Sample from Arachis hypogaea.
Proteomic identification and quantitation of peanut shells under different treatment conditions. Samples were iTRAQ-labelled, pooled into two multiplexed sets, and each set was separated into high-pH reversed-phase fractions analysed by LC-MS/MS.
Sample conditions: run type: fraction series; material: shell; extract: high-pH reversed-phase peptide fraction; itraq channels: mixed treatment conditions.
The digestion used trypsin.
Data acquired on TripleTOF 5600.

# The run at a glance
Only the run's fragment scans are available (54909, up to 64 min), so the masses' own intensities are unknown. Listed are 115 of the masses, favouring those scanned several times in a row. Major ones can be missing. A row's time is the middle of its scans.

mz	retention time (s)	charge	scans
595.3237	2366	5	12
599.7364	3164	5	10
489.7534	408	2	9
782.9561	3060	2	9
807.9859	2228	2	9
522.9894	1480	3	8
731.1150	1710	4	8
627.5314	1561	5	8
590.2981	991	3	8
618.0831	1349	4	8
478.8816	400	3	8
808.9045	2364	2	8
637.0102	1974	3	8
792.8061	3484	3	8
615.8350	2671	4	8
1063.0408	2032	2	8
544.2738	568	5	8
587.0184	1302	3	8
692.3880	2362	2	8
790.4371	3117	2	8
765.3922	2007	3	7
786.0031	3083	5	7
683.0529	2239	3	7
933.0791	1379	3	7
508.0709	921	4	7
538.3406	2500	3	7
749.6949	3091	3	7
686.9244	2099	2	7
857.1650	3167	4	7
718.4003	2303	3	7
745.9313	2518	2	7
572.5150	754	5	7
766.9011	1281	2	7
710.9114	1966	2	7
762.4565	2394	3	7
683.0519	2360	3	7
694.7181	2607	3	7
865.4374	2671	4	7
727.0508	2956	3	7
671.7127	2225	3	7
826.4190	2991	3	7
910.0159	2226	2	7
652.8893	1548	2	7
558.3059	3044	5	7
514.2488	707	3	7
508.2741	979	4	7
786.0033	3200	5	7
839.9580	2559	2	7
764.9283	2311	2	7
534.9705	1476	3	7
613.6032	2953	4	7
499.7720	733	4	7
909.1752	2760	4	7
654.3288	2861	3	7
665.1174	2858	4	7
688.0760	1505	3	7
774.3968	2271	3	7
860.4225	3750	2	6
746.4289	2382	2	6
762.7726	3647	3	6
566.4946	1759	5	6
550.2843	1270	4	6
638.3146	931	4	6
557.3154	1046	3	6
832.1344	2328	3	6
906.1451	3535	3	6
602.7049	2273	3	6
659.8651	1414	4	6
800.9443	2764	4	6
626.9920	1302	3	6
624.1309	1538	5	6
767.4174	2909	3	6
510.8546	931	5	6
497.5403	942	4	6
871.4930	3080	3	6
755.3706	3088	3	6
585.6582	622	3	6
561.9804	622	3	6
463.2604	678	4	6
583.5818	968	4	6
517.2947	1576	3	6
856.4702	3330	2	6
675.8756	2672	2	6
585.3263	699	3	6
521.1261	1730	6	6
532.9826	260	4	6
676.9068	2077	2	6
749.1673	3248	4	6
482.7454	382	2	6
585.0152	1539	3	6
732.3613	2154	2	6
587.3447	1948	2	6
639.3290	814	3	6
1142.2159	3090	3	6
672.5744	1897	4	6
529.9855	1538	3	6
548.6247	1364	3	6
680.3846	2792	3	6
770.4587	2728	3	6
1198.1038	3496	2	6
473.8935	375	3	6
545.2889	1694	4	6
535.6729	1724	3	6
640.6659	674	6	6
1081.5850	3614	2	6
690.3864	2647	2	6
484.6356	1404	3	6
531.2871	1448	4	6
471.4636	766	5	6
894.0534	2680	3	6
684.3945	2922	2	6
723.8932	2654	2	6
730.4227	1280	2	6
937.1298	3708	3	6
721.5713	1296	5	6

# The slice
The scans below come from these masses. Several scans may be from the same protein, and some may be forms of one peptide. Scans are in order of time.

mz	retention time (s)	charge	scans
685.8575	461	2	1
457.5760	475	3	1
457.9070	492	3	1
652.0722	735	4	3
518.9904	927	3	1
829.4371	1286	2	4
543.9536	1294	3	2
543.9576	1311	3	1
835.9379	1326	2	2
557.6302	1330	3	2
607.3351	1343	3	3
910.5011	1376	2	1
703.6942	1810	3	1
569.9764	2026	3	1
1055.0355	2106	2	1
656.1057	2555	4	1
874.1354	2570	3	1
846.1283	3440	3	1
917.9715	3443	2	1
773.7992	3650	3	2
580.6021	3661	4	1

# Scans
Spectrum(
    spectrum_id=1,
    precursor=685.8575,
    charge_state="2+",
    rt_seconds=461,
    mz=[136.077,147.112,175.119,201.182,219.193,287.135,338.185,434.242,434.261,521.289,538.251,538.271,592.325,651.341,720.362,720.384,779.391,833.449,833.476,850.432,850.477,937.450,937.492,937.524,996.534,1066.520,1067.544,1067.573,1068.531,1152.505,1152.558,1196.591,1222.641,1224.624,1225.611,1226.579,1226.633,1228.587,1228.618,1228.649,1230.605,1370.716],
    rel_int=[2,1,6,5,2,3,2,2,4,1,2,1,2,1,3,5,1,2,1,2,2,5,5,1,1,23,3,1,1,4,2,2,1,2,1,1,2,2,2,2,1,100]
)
Ranked matches:
- [iTRAQ8plex]-ESAQIYAER [99%]
From: mannosyl-glycoprotein endo-beta-N-acetylglucosaminidase (Ahy_B07g088062, A0A444YDK8)
Ions assigned: 136.077 [immonium Y], 175.119 [y1], 287.135 [y2-17], 434.261 [b1], 521.289 [b2], 538.271 [y4], 592.325 [b3], 651.341 [y5], 720.384 [b4], 779.391 [y6], 833.476 [b5], 850.432 [y7], 937.492 [y8], 996.534 [b6], 1067.573 [b7], 1196.591 [b8], 1370.716 [precursor]

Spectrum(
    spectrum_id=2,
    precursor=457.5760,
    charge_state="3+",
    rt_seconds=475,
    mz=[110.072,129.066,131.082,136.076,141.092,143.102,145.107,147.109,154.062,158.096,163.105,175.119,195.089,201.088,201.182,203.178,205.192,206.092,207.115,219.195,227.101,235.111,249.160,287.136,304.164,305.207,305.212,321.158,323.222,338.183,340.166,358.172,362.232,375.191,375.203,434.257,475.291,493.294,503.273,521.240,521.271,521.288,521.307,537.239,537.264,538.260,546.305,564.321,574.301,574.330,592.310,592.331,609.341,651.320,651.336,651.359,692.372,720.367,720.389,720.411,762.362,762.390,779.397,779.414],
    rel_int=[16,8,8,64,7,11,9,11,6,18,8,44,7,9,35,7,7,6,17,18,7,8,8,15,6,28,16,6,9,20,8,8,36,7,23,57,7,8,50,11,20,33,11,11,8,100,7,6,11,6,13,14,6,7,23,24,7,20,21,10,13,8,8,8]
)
The same neutral mass as scan 1, in a different charge state and at about the same time. Recurring here: scan 1's b1, b2, b3, b4, y1, y4, y5 and y6.
Ranked matches:
- [iTRAQ8plex]-ESAQIYAER [99%]
From: mannosyl-glycoprotein endo-beta-N-acetylglucosaminidase (Ahy_B07g088062, A0A444YDK8)
Ions assigned: 136.076 [immonium Y], 175.119 [y1], 201.088 [int AE], 287.136 [y2-17], 304.164 [y2], 305.212 [cleaved tag], 358.172 [y3-17], 375.203 [y3], 434.257 [b1], 493.294 [a2], 503.273 [b2-18], 521.240 [y4-17], 521.288 [b2], 538.260 [y4], 564.321 [a3], 592.331 [b3], 651.336 [y5], 720.389 [b4], 762.390 [y6-17], 779.397 [y6]

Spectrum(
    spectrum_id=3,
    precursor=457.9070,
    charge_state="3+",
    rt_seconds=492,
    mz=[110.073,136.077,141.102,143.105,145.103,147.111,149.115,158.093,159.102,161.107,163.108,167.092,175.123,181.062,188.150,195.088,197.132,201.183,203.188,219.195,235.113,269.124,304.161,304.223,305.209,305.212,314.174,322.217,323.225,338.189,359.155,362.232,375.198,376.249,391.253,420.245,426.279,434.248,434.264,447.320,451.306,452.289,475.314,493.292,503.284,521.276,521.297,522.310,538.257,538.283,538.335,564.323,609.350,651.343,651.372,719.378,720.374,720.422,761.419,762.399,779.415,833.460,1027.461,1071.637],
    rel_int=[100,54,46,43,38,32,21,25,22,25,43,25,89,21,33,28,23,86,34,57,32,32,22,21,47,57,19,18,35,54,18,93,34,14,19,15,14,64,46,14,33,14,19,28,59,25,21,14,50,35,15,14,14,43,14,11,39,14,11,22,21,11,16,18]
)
Ranked matches:
- [iTRAQ8plex]-ESAQIYAER picked at isotope +1 [99%]
From: mannosyl-glycoprotein endo-beta-N-acetylglucosaminidase (Ahy_B07g088062, A0A444YDK8)
Ions assigned: 136.077 [immonium Y], 158.093 [y1-17], 304.161 [y2], 305.212 [cleaved tag], 375.198 [y3], 434.248 [b1], 493.292 [a2], 503.284 [b2-18], 521.297 [b2], 538.257 [y4], 564.323 [a3], 651.343 [y5], 720.374 [b4], 779.415 [y6], 833.460 [b5]

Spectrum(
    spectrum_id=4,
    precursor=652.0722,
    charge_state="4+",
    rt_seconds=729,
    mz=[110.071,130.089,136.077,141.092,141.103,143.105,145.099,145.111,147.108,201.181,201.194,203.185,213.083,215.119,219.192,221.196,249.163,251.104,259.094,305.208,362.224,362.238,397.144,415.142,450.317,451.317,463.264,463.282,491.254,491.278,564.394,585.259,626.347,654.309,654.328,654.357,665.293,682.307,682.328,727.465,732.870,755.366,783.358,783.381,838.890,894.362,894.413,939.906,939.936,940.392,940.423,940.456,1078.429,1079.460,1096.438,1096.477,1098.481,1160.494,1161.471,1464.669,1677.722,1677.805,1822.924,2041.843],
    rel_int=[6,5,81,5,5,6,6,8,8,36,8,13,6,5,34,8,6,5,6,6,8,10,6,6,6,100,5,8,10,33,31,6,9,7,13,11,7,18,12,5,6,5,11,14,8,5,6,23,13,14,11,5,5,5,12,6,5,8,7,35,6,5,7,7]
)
Ranked matches:
- [iTRAQ8plex]-GEYEPSERPDPDSDYIK[iTRAQ8plex] [99%]
From: Phospholipase D (plda2, Q2HWT8)
Ions assigned: 136.077 [immonium Y], 362.238 [b1], 415.142 [int DPDS], 451.317 [y1], 463.282 [a2], 491.278 [b2], 564.394 [y2], 626.347 [a3], 654.328 [b3], 727.465 [y3], 783.381 [b4], 838.890 [b12^2], 939.906 [b14^2], 1464.669 [b10], 1822.924 [y13]

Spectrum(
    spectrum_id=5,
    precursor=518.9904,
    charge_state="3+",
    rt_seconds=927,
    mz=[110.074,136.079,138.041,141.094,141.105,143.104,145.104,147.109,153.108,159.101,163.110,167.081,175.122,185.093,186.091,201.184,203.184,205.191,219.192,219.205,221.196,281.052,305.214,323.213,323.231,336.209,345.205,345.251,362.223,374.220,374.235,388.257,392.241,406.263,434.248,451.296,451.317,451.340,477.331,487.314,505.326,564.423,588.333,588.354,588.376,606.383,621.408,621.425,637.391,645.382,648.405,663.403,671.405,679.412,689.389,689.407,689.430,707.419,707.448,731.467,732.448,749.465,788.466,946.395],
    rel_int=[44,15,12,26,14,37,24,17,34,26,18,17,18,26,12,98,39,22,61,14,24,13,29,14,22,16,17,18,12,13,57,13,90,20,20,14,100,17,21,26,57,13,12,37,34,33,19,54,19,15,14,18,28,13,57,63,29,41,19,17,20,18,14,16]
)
Ranked matches:
- [iTRAQ8plex]-SLTTVQGLK[iTRAQ8plex] [99%]
From: SUI1 domain-containing protein (Ahy_B03g067094, A0A445A5S9)
Ions assigned: 305.214 [cleaved tag], 392.241 [b1], 451.317 [y1], 477.331 [a2], 487.314 [b2-18], 505.326 [b2], 588.376 [b3-18], 606.383 [b3], 621.425 [y3], 689.407 [b4-18], 707.419 [b4], 731.467 [y4-18], 732.448 [y4-17], 788.466 [b5-18]

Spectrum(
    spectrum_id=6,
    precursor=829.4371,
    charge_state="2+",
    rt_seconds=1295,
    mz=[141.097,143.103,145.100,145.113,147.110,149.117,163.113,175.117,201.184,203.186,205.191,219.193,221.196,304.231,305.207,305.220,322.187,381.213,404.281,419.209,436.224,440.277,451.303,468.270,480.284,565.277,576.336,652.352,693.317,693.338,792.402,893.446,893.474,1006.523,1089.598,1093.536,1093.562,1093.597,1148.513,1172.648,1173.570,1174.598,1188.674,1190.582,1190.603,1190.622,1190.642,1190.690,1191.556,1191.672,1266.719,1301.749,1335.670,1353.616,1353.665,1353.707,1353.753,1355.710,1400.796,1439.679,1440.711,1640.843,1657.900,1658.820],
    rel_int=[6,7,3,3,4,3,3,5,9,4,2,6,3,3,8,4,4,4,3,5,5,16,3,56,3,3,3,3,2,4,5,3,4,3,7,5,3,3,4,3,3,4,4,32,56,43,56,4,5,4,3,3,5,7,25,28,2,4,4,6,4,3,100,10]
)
Ranked matches:
- [iTRAQ8plex]-YPSLTVQENFR [99%]
From: a variant or close relative of Porphobilinogen deaminase, chloroplastic (Ahy_B05g078829, A0A444Z848)
Ions assigned: 175.117 [y1], 322.187 [y2], 419.209 [y3-17], 436.224 [y3], 440.277 [a1], 468.270 [b1], 565.277 [y4], 652.352 [b3], 693.338 [y5], 792.402 [y6], 893.446 [y7], 1006.523 [y8], 1093.562 [y9], 1173.570 [y10-17], 1190.622 [y10]

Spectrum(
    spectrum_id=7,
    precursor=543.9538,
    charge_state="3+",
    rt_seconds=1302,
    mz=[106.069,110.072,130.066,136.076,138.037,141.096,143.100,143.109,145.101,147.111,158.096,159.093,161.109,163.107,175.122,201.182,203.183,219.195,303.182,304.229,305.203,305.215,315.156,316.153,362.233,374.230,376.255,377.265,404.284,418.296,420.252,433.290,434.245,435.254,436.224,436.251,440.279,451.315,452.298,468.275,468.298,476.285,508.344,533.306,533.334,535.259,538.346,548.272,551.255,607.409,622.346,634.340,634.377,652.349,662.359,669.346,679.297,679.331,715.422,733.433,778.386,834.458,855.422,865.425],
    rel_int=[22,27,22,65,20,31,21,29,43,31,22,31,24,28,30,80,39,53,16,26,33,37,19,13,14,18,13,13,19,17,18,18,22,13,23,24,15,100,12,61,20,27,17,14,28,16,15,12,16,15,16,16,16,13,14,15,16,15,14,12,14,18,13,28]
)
Ranked matches:
- [iTRAQ8plex]-YPSLSVQDNFR [99%]
From: a variant or close relative of Porphobilinogen deaminase, chloroplastic (Ahy_B05g078829, A0A444Z848)
Ions assigned: 136.076 [immonium Y], 175.122 [y1], 436.224 [y3], 440.279 [a1], 468.275 [b1], 551.255 [y4], 634.340 [b3-18], 652.349 [b3], 778.386 [y6], 834.458 [b5-18], 865.425 [y7]

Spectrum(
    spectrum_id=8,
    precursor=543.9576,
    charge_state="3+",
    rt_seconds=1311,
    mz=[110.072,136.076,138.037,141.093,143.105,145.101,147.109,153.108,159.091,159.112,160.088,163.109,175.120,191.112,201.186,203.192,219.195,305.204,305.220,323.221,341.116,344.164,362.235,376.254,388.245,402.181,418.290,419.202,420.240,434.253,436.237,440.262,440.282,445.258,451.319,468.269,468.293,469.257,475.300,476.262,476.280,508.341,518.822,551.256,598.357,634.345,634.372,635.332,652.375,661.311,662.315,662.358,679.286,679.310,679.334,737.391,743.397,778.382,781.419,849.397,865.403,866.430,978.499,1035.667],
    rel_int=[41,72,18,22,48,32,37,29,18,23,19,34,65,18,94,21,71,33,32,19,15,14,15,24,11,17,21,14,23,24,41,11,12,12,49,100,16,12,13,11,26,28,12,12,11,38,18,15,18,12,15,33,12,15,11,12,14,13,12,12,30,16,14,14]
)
The same precursor as scan 7 and at about the same time. The peaks in common include scan 7's b1, y1, y4 and y6.
Ranked matches:
- [iTRAQ8plex]-YPSLSVQDNFR [90%]
From: a variant or close relative of Porphobilinogen deaminase, chloroplastic (Ahy_B05g078829, A0A444Z848)
Ions assigned: 136.076 [immonium Y], 175.120 [y1], 419.202 [y3-17], 436.237 [y3], 440.282 [a1], 468.269 [b1], 551.256 [y4], 634.345 [b3-18], 661.311 [y5-18], 679.310 [y5], 778.382 [y6], 865.403 [y7], 978.499 [y8]

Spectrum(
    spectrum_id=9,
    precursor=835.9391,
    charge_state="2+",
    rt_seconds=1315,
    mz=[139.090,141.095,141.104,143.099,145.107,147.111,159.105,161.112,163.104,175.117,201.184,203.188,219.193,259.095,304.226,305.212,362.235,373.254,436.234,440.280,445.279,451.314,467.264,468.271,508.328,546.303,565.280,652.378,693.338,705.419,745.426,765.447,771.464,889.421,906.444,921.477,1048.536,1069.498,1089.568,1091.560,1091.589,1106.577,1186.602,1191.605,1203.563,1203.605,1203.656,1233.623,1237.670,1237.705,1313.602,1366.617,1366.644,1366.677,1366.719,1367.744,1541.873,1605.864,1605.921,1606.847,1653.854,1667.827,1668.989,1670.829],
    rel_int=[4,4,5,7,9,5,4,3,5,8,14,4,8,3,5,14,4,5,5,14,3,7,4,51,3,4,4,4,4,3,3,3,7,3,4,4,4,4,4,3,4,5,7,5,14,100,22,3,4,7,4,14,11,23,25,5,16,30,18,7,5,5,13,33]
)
Ranked matches:
- [iTRAQ8plex]-YPSLNVQENFR [99%]
From: Porphobilinogen deaminase, chloroplastic (Ahy_B05g078829, A0A444Z848)
Ions assigned: 175.117 [y1], 305.212 [cleaved tag], 436.234 [y3], 440.280 [a1], 468.271 [b1], 565.280 [y4], 693.338 [y5], 765.447 [b4], 889.421 [y7-17], 906.444 [y7], 1089.568 [b7-17], 1106.577 [y9], 1186.602 [y10-17], 1203.605 [y10]

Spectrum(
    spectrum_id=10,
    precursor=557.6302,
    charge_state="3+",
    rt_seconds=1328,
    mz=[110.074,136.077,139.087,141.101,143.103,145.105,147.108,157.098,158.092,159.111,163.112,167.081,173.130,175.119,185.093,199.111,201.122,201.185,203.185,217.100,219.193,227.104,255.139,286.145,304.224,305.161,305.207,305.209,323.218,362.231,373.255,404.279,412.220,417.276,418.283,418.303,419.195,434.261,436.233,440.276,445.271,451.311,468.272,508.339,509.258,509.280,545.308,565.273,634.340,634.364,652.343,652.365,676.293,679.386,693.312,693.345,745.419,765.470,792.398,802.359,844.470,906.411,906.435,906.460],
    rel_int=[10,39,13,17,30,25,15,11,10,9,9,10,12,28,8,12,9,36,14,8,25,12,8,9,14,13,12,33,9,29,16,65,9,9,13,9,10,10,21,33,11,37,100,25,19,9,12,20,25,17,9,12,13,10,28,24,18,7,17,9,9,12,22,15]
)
The same neutral mass as scan 9, in a different charge state and at about the same time. Recurring here: scan 9's b1, y1, y3, y4, y5 and y7.
Ranked matches:
- [iTRAQ8plex]-YPSLNVQENFR [90%]
From: Porphobilinogen deaminase, chloroplastic (Ahy_B05g078829, A0A444Z848)
Ions assigned: 136.077 [immonium Y], 158.092 [y1-17], 175.119 [y1], 305.161 [y2-17], 412.220 [int PSLN], 436.233 [y3], 440.276 [a1], 468.272 [b1], 565.273 [y4], 634.340 [b3-18], 652.365 [b3], 676.293 [y5-17], 693.345 [y5], 792.398 [y6], 906.435 [y7]

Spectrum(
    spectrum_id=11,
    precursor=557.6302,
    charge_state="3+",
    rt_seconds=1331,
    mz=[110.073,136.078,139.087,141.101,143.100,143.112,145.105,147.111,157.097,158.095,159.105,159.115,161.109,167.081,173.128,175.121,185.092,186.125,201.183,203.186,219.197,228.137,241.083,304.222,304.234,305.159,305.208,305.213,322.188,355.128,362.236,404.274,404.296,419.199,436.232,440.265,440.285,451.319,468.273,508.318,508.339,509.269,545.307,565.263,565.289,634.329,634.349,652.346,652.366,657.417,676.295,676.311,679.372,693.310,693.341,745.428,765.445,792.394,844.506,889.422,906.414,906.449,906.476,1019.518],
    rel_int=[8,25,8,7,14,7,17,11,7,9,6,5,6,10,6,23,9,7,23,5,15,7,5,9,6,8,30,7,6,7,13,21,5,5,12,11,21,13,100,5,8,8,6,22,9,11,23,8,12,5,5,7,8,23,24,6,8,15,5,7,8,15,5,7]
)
The same precursor as scan 10 and at about the same time. Shared peaks include that scan's b1, b3, y1, y3, y4, y5, y6 and y7.
Ranked matches:
- [iTRAQ8plex]-YPSLNVQENFR [90%]
From: Porphobilinogen deaminase, chloroplastic (Ahy_B05g078829, A0A444Z848)
Ions assigned: 136.078 [immonium Y], 157.097 [int PS-28], 158.095 [y1-17], 167.081 [int PS-18], 175.121 [y1], 185.092 [int PS], 228.137 [int LN], 305.159 [y2-17], 305.213 [cleaved tag], 322.188 [y2], 419.199 [y3-17], 436.232 [y3], 440.285 [a1], 468.273 [b1], 565.263 [y4], 634.349 [b3-18], 652.366 [b3], 676.311 [y5-17], 693.341 [y5], 765.445 [b4], 792.394 [y6], 889.422 [y7-17], 906.449 [y7], 1019.518 [y8]

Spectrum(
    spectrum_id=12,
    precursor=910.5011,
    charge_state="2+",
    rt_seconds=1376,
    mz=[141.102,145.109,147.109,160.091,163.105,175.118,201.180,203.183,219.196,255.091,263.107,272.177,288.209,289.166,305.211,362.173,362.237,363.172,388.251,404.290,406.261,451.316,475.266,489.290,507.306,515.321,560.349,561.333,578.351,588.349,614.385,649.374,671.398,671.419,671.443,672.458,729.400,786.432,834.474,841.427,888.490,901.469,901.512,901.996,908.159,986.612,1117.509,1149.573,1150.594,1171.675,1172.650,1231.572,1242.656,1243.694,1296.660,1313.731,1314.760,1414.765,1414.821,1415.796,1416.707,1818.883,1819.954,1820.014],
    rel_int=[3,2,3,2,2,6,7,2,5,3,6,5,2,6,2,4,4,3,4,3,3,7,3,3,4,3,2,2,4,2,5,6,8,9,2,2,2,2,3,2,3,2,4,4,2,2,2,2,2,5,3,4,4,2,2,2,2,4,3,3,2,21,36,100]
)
Ranked matches:
- [iTRAQ8plex]-TTAAGQSLDGVLIGGR [99%]
From: Sec23/Sec24 trunk domain-containing protein (Ahy_B03g068661, A0A445AAG1)
Ions assigned: 175.118 [y1], 289.166 [y3], 305.211 [cleaved tag], 406.261 [b1], 489.290 [b2-18], 507.306 [b2], 515.321 [y5], 578.351 [b3], 649.374 [b4], 671.419 [y7], 786.432 [y8], 834.474 [b6], 901.512 [precursor-18^2], 901.996 [precursor-17^2], 1242.656 [y13], 1313.731 [y14], 1414.765 [y15], 1820.014 [precursor]

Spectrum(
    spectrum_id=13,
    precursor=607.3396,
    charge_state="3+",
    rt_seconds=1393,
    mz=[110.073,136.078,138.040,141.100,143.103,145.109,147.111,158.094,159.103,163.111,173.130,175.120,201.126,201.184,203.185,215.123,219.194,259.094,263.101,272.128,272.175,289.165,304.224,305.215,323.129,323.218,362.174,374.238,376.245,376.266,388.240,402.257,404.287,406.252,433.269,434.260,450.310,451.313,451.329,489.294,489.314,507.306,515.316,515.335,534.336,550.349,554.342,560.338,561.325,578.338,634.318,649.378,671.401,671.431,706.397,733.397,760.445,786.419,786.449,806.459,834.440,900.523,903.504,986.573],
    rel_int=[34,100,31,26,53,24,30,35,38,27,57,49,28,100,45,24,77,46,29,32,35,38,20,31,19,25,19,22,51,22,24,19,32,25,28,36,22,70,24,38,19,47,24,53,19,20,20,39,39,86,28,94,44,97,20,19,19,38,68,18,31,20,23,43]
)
The same neutral mass as scan 12, in a different charge state and at about the same time. Recurring here: scan 12's b2, b3, b4, y1, y3, y7 and y8.
Ranked matches:
- [iTRAQ8plex]-TTAAGQSLDGVLIGGR [99%]
From: Sec23/Sec24 trunk domain-containing protein (Ahy_B03g068661, A0A445AAG1)
Ions assigned: 158.094 [y1-17], 175.120 [y1], 272.128 [int DGV], 289.165 [y3], 305.215 [cleaved tag], 489.294 [b2-18], 507.306 [b2], 515.335 [y5], 550.349 [a3], 560.338 [b3-18], 578.338 [b3], 649.378 [b4], 671.431 [y7], 706.397 [b5], 786.449 [y8], 986.573 [y10]

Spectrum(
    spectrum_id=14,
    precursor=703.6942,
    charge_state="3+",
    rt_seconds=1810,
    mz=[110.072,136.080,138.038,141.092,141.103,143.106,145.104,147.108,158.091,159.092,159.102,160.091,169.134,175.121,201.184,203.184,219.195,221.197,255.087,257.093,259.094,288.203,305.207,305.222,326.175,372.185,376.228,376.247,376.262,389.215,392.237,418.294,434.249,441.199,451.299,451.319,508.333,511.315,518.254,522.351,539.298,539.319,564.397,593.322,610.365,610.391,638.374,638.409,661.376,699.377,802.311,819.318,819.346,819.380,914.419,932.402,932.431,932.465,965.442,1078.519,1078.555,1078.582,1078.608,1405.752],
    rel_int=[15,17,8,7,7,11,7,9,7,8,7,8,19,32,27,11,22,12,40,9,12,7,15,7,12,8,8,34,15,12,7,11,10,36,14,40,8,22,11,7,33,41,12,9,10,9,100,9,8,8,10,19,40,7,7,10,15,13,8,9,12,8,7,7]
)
Ranked matches:
- [iTRAQ8plex]-AYVPVEDVLDGEEVDR [90%]
From: Phospholipase D (plda2, Q2HWT8)
Ions assigned: 158.091 [y1-17], 175.121 [y1], 372.185 [y3-17], 376.247 [b1], 389.215 [y3], 441.199 [int PVED], 511.315 [a2], 518.254 [y4], 539.319 [b2], 610.391 [a3], 638.374 [b3], 802.311 [y7-17], 819.346 [y7], 914.419 [y8-18], 932.431 [y8], 1078.582 [b7], 1405.752 [b10]

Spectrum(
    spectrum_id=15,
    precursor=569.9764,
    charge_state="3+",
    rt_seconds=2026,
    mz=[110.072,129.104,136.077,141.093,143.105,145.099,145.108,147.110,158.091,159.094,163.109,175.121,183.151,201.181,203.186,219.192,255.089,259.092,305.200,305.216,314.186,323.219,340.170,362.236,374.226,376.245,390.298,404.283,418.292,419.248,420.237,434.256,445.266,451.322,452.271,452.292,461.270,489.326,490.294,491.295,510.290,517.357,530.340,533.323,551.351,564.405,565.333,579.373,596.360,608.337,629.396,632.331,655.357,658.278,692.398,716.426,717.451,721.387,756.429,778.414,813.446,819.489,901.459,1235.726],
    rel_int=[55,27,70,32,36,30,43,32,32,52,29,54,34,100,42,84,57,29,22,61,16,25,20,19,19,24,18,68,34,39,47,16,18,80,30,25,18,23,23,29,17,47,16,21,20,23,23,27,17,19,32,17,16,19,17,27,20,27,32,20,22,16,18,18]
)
Ranked matches:
- [iTRAQ8plex]-WTEGVNSVELLR picked at isotope +1 [95%]
From: Acetyltransferase (Ahy_A07g031980, A0A445C5Q5)
Ions assigned: 158.091 [y1-17], 159.094 [immonium W], 175.121 [y1], 305.216 [cleaved tag], 491.295 [b1], 530.340 [y4], 629.396 [y5], 716.426 [y6], 721.387 [b3], 778.414 [b4], 813.446 [y7-17]

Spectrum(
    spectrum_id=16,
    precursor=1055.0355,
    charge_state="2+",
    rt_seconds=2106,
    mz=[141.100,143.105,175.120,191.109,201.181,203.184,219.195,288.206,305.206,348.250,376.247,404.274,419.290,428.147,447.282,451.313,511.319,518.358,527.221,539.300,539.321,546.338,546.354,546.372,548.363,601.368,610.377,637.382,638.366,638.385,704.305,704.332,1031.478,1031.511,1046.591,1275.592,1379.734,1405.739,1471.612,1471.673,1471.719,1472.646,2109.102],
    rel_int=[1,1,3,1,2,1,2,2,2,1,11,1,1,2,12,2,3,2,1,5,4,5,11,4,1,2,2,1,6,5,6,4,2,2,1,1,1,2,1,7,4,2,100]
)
The same neutral mass as scan 14, in a different charge state, but 5 min later. The peaks in common include that scan's b1, b2, b3, b10 and y1.
Ranked matches:
- [iTRAQ8plex]-AYVPVEDVLDGEEVDR [90%]
From: Phospholipase D (plda2, Q2HWT8)
Ions assigned: 175.120 [y1], 348.250 [a1], 376.247 [b1], 511.319 [a2], 539.321 [b2], 610.377 [a3], 638.385 [b3], 704.332 [y6], 1031.511 [y9], 1275.592 [y11], 1405.739 [b10], 1471.673 [y13]

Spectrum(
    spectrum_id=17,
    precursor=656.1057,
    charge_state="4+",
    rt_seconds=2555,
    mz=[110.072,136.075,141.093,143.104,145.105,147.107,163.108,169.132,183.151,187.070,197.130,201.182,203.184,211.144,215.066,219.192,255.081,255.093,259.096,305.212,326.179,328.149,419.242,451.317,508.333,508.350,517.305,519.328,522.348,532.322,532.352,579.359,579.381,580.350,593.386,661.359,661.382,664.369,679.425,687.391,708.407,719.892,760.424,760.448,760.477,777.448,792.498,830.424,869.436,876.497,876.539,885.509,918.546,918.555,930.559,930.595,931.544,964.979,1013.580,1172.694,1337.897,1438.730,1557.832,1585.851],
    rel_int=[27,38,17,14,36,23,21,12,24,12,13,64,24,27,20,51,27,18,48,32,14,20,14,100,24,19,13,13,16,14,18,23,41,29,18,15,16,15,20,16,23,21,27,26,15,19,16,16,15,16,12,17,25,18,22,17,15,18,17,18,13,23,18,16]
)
Ranked matches:
- [iTRAQ8plex]-EMVIVHPDVNFLDDIAGK[iTRAQ8plex] picked at isotope +1 [99%]
From: isoleucine--tRNA ligase (Ahy_A05g024756, A0A445D7A9)
Ions assigned: 110.072 [immonium H], 305.212 [cleaved tag], 451.317 [y1], 508.333 [y2], 579.381 [y3], 664.369 [b3], 719.892 [b10^2], 777.448 [b4], 964.979 [b14^2], 1013.580 [b6], 1585.851 [b11]

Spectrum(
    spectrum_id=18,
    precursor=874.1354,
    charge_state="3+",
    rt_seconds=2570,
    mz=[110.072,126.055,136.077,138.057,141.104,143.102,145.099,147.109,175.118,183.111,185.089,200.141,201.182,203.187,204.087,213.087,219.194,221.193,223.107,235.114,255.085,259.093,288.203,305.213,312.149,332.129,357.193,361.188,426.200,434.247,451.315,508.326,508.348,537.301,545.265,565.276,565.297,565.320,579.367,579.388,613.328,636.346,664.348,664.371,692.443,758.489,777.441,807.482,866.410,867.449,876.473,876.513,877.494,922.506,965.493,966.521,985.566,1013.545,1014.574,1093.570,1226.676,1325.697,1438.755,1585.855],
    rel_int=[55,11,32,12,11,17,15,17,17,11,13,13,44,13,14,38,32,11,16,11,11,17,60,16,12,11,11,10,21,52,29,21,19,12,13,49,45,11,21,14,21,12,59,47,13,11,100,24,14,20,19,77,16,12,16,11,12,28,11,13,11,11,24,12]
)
Ranked matches:
- [iTRAQ8plex]-EMVIVHPDVNFLDDIAGK[iTRAQ8plex] [99%]
From: isoleucine--tRNA ligase (Ahy_A05g024756, A0A445D7A9)
Ions assigned: 110.072 [immonium H], 305.213 [cleaved tag], 361.188 [int VNF], 434.247 [b1], 451.315 [y1], 508.348 [y2], 537.301 [a2], 565.297 [b2], 579.367 [y3], 613.328 [b8^2], 664.371 [b3], 777.441 [b4], 807.482 [y5], 876.513 [b5], 922.506 [y6], 1438.755 [b10], 1585.855 [b11]

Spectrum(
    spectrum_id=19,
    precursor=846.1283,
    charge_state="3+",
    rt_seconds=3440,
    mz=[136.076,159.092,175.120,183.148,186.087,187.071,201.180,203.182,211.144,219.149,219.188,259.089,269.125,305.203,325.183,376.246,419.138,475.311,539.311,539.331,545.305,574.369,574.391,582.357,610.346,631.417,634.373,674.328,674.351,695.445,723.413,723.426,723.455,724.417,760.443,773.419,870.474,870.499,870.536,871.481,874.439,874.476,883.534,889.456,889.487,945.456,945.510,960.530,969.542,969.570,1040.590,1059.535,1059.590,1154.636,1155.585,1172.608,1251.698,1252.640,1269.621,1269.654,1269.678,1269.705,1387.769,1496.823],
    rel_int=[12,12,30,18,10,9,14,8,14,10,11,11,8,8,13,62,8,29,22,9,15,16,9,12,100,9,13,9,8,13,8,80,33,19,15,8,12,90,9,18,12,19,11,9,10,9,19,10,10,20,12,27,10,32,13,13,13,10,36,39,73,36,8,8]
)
Ranked matches:
- [iTRAQ8plex]-AYAIFVANLPLNATVEQLER [99%]
From: G3BP-like protein (Ahy_A03g010828, A0A445DNN3)
Ions assigned: 136.076 [immonium Y], 175.120 [y1], 183.148 [int LP-28], 186.087 [int AN], 211.144 [int LP], 376.246 [b1], 539.311 [b2], 545.305 [y4], 582.357 [a3], 610.346 [b3], 674.351 [y5], 723.426 [b4], 773.419 [y6], 870.499 [b5], 874.476 [y7], 945.510 [y8], 969.570 [b6], 1040.590 [b7], 1059.535 [y9], 1154.636 [b8], 1155.585 [y10-17], 1172.608 [y10], 1252.640 [y11-17], 1269.678 [y11], 1496.823 [y13]

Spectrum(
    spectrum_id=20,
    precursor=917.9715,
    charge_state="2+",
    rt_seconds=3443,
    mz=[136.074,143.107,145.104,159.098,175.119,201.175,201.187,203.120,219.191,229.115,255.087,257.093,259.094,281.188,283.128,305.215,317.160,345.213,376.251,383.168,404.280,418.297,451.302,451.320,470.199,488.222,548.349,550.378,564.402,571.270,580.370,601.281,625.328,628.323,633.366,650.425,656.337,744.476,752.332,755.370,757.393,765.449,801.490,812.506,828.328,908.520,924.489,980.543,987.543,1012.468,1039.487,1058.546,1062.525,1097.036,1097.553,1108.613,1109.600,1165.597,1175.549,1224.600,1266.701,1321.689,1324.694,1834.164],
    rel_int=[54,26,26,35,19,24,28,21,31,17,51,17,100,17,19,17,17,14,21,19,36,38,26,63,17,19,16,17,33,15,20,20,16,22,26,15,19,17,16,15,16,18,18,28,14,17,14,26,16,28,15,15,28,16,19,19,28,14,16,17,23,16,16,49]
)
Ranked matches: no confident match

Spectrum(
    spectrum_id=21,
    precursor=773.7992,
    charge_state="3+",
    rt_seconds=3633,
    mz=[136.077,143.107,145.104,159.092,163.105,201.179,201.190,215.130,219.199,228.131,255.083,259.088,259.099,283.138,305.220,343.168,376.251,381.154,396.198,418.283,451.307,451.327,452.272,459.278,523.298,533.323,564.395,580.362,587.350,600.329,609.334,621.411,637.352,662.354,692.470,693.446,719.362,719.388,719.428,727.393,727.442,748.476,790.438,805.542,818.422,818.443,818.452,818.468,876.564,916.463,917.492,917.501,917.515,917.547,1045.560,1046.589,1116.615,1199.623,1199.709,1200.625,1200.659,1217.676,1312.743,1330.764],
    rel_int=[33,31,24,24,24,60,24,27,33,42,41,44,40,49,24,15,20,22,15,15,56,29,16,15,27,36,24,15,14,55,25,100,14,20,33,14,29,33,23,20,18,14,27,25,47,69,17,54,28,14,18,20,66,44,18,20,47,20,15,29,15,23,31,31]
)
Ranked matches:
- [iTRAQ8plex]-LN[Deamidated]EGVVQATLLALAGLK[iTRAQ8plex] [98%]
From: Porphobilinogen deaminase, chloroplastic (Ahy_B05g078829, A0A444Z848)
Ions assigned: 533.323 [b2], 564.395 [y2], 662.354 [b3], 692.470 [y4], 693.446 [y11-17^2], 719.388 [b4], 805.542 [y5], 818.452 [b5], 917.515 [b6], 1116.615 [b8], 1200.625 [b9-17], 1217.676 [b9], 1312.743 [b10-18], 1330.764 [b10]

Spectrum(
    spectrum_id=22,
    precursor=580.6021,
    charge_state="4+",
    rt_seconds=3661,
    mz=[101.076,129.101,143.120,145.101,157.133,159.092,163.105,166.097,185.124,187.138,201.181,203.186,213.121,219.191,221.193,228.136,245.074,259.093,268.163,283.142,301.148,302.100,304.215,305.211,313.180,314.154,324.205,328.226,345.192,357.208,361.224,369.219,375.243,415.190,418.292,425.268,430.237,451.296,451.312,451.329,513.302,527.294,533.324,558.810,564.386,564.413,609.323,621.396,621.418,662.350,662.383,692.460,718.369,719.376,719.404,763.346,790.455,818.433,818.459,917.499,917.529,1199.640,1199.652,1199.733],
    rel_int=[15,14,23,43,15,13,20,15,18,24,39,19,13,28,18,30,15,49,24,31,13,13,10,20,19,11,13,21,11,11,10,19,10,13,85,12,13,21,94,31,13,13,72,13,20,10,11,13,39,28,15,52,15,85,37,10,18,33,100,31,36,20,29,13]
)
The same neutral mass as scan 21, at another charge and at about the same time. Recurring here: scan 21's b2, b4, b5, b6 and y4.
Ranked matches:
- [iTRAQ8plex]-LN[Deamidated]EGVVQATLLALAGLK[iTRAQ8plex] [99%]
From: Porphobilinogen deaminase, chloroplastic (Ahy_B05g078829, A0A444Z848)
Ions assigned: 283.142 [int QAT-18], 301.148 [int QAT], 302.100 [int N[Deamidated]EG], 305.211 [cleaved tag], 418.292 [b1], 451.312 [y1], 533.324 [b2], 564.413 [y2], 621.418 [y3], 692.460 [y4], 719.376 [b4], 790.455 [a5], 818.459 [b5], 917.529 [b6], 1199.652 [b9-18]

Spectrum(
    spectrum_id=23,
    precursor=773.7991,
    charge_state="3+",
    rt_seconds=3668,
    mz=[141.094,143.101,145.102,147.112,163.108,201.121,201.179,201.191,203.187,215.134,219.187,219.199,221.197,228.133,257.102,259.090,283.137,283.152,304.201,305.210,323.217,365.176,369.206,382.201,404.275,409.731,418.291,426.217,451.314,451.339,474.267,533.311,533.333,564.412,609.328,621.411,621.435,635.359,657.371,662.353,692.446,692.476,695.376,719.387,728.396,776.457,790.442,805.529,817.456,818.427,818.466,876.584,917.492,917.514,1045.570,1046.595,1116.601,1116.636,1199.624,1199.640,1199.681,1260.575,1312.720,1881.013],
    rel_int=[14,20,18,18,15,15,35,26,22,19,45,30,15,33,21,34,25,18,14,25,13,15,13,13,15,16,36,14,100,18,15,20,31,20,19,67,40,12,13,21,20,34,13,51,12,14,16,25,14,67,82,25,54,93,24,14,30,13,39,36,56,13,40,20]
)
The same precursor as scan 21. Shared peaks include that scan's b2, b4, b5, b6, b8 and y5.
Ranked matches:
- [iTRAQ8plex]-LN[Deamidated]EGVVQATLLALAGLK[iTRAQ8plex] [98%]
From: Porphobilinogen deaminase, chloroplastic (Ahy_B05g078829, A0A444Z848)
Ions assigned: 305.210 [cleaved tag], 418.291 [b1], 451.314 [y1], 533.333 [b2], 564.412 [y2], 621.435 [y3], 719.387 [b4], 805.529 [y5], 818.466 [b5], 876.584 [y6], 917.514 [b6], 1045.570 [b7], 1116.636 [b8], 1199.640 [b9-18], 1312.720 [b10-18]

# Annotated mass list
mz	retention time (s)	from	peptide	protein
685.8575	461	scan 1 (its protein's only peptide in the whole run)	[iTRAQ8plex]-ESAQIYAER	mannosyl-glycoprotein endo-beta-N-acetylglucosaminidase (A0A444YDK8) (rests on one peptide)
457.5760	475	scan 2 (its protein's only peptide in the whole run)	[iTRAQ8plex]-ESAQIYAER	mannosyl-glycoprotein endo-beta-N-acetylglucosaminidase (A0A444YDK8) (rests on one peptide)
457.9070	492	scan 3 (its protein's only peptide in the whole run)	[iTRAQ8plex]-ESAQIYAER picked at isotope +1	mannosyl-glycoprotein endo-beta-N-acetylglucosaminidase (A0A444YDK8) (rests on one peptide)
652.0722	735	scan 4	[iTRAQ8plex]-GEYEPSERPDPDSDYIK[iTRAQ8plex]	plda2
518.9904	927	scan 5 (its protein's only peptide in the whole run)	[iTRAQ8plex]-SLTTVQGLK[iTRAQ8plex]	SUI1 domain-containing protein (A0A445A5S9) (rests on one peptide)
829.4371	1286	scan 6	[iTRAQ8plex]-YPSLTVQENFR	a variant or close relative of Porphobilinogen deaminase, chloroplastic (A0A444Z848)
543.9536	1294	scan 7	[iTRAQ8plex]-YPSLSVQDNFR	a variant or close relative of Porphobilinogen deaminase, chloroplastic (A0A444Z848)
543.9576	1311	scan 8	[iTRAQ8plex]-YPSLSVQDNFR	a variant or close relative of Porphobilinogen deaminase, chloroplastic (A0A444Z848)
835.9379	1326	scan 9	[iTRAQ8plex]-YPSLNVQENFR	Porphobilinogen deaminase, chloroplastic (A0A444Z848)
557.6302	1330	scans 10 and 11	[iTRAQ8plex]-YPSLNVQENFR	Porphobilinogen deaminase, chloroplastic (A0A444Z848)
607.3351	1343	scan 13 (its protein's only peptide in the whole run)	[iTRAQ8plex]-TTAAGQSLDGVLIGGR	Sec23/Sec24 trunk domain-containing protein (A0A445AAG1) (rests on one peptide)
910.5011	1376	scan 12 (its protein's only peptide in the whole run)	[iTRAQ8plex]-TTAAGQSLDGVLIGGR	Sec23/Sec24 trunk domain-containing protein (A0A445AAG1) (rests on one peptide)
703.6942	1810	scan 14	[iTRAQ8plex]-AYVPVEDVLDGEEVDR	plda2
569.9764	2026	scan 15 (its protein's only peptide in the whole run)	[iTRAQ8plex]-WTEGVNSVELLR picked at isotope +1	Acetyltransferase (A0A445C5Q5) (rests on one peptide)
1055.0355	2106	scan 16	[iTRAQ8plex]-AYVPVEDVLDGEEVDR	plda2
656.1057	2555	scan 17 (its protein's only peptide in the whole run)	[iTRAQ8plex]-EMVIVHPDVNFLDDIAGK[iTRAQ8plex] picked at isotope +1	isoleucine--tRNA ligase (A0A445D7A9) (rests on one peptide)
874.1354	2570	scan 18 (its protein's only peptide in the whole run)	[iTRAQ8plex]-EMVIVHPDVNFLDDIAGK[iTRAQ8plex]	isoleucine--tRNA ligase (A0A445D7A9) (rests on one peptide)
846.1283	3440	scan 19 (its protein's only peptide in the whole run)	[iTRAQ8plex]-AYAIFVANLPLNATVEQLER	G3BP-like protein (A0A445DNN3) (rests on one peptide)
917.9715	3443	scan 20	unknown	-
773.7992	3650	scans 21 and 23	[iTRAQ8plex]-LN[Deamidated]EGVVQATLLALAGLK[iTRAQ8plex]	Porphobilinogen deaminase, chloroplastic (A0A444Z848)
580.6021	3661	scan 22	[iTRAQ8plex]-LN[Deamidated]EGVVQATLLALAGLK[iTRAQ8plex]	Porphobilinogen deaminase, chloroplastic (A0A444Z848)

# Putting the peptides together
- Scans 4, 14 and 16: 2 peptides of Phospholipase D (plda2, Q2HWT8). These scans cover residues 107-122 and 630-646 of its 807 residues.
- Scans 6, 7, 8, 9, 10, 11, 21, 22 and 23: 4 peptides of Porphobilinogen deaminase, chloroplastic (Ahy_B05g078829, A0A444Z848) or of its close relatives.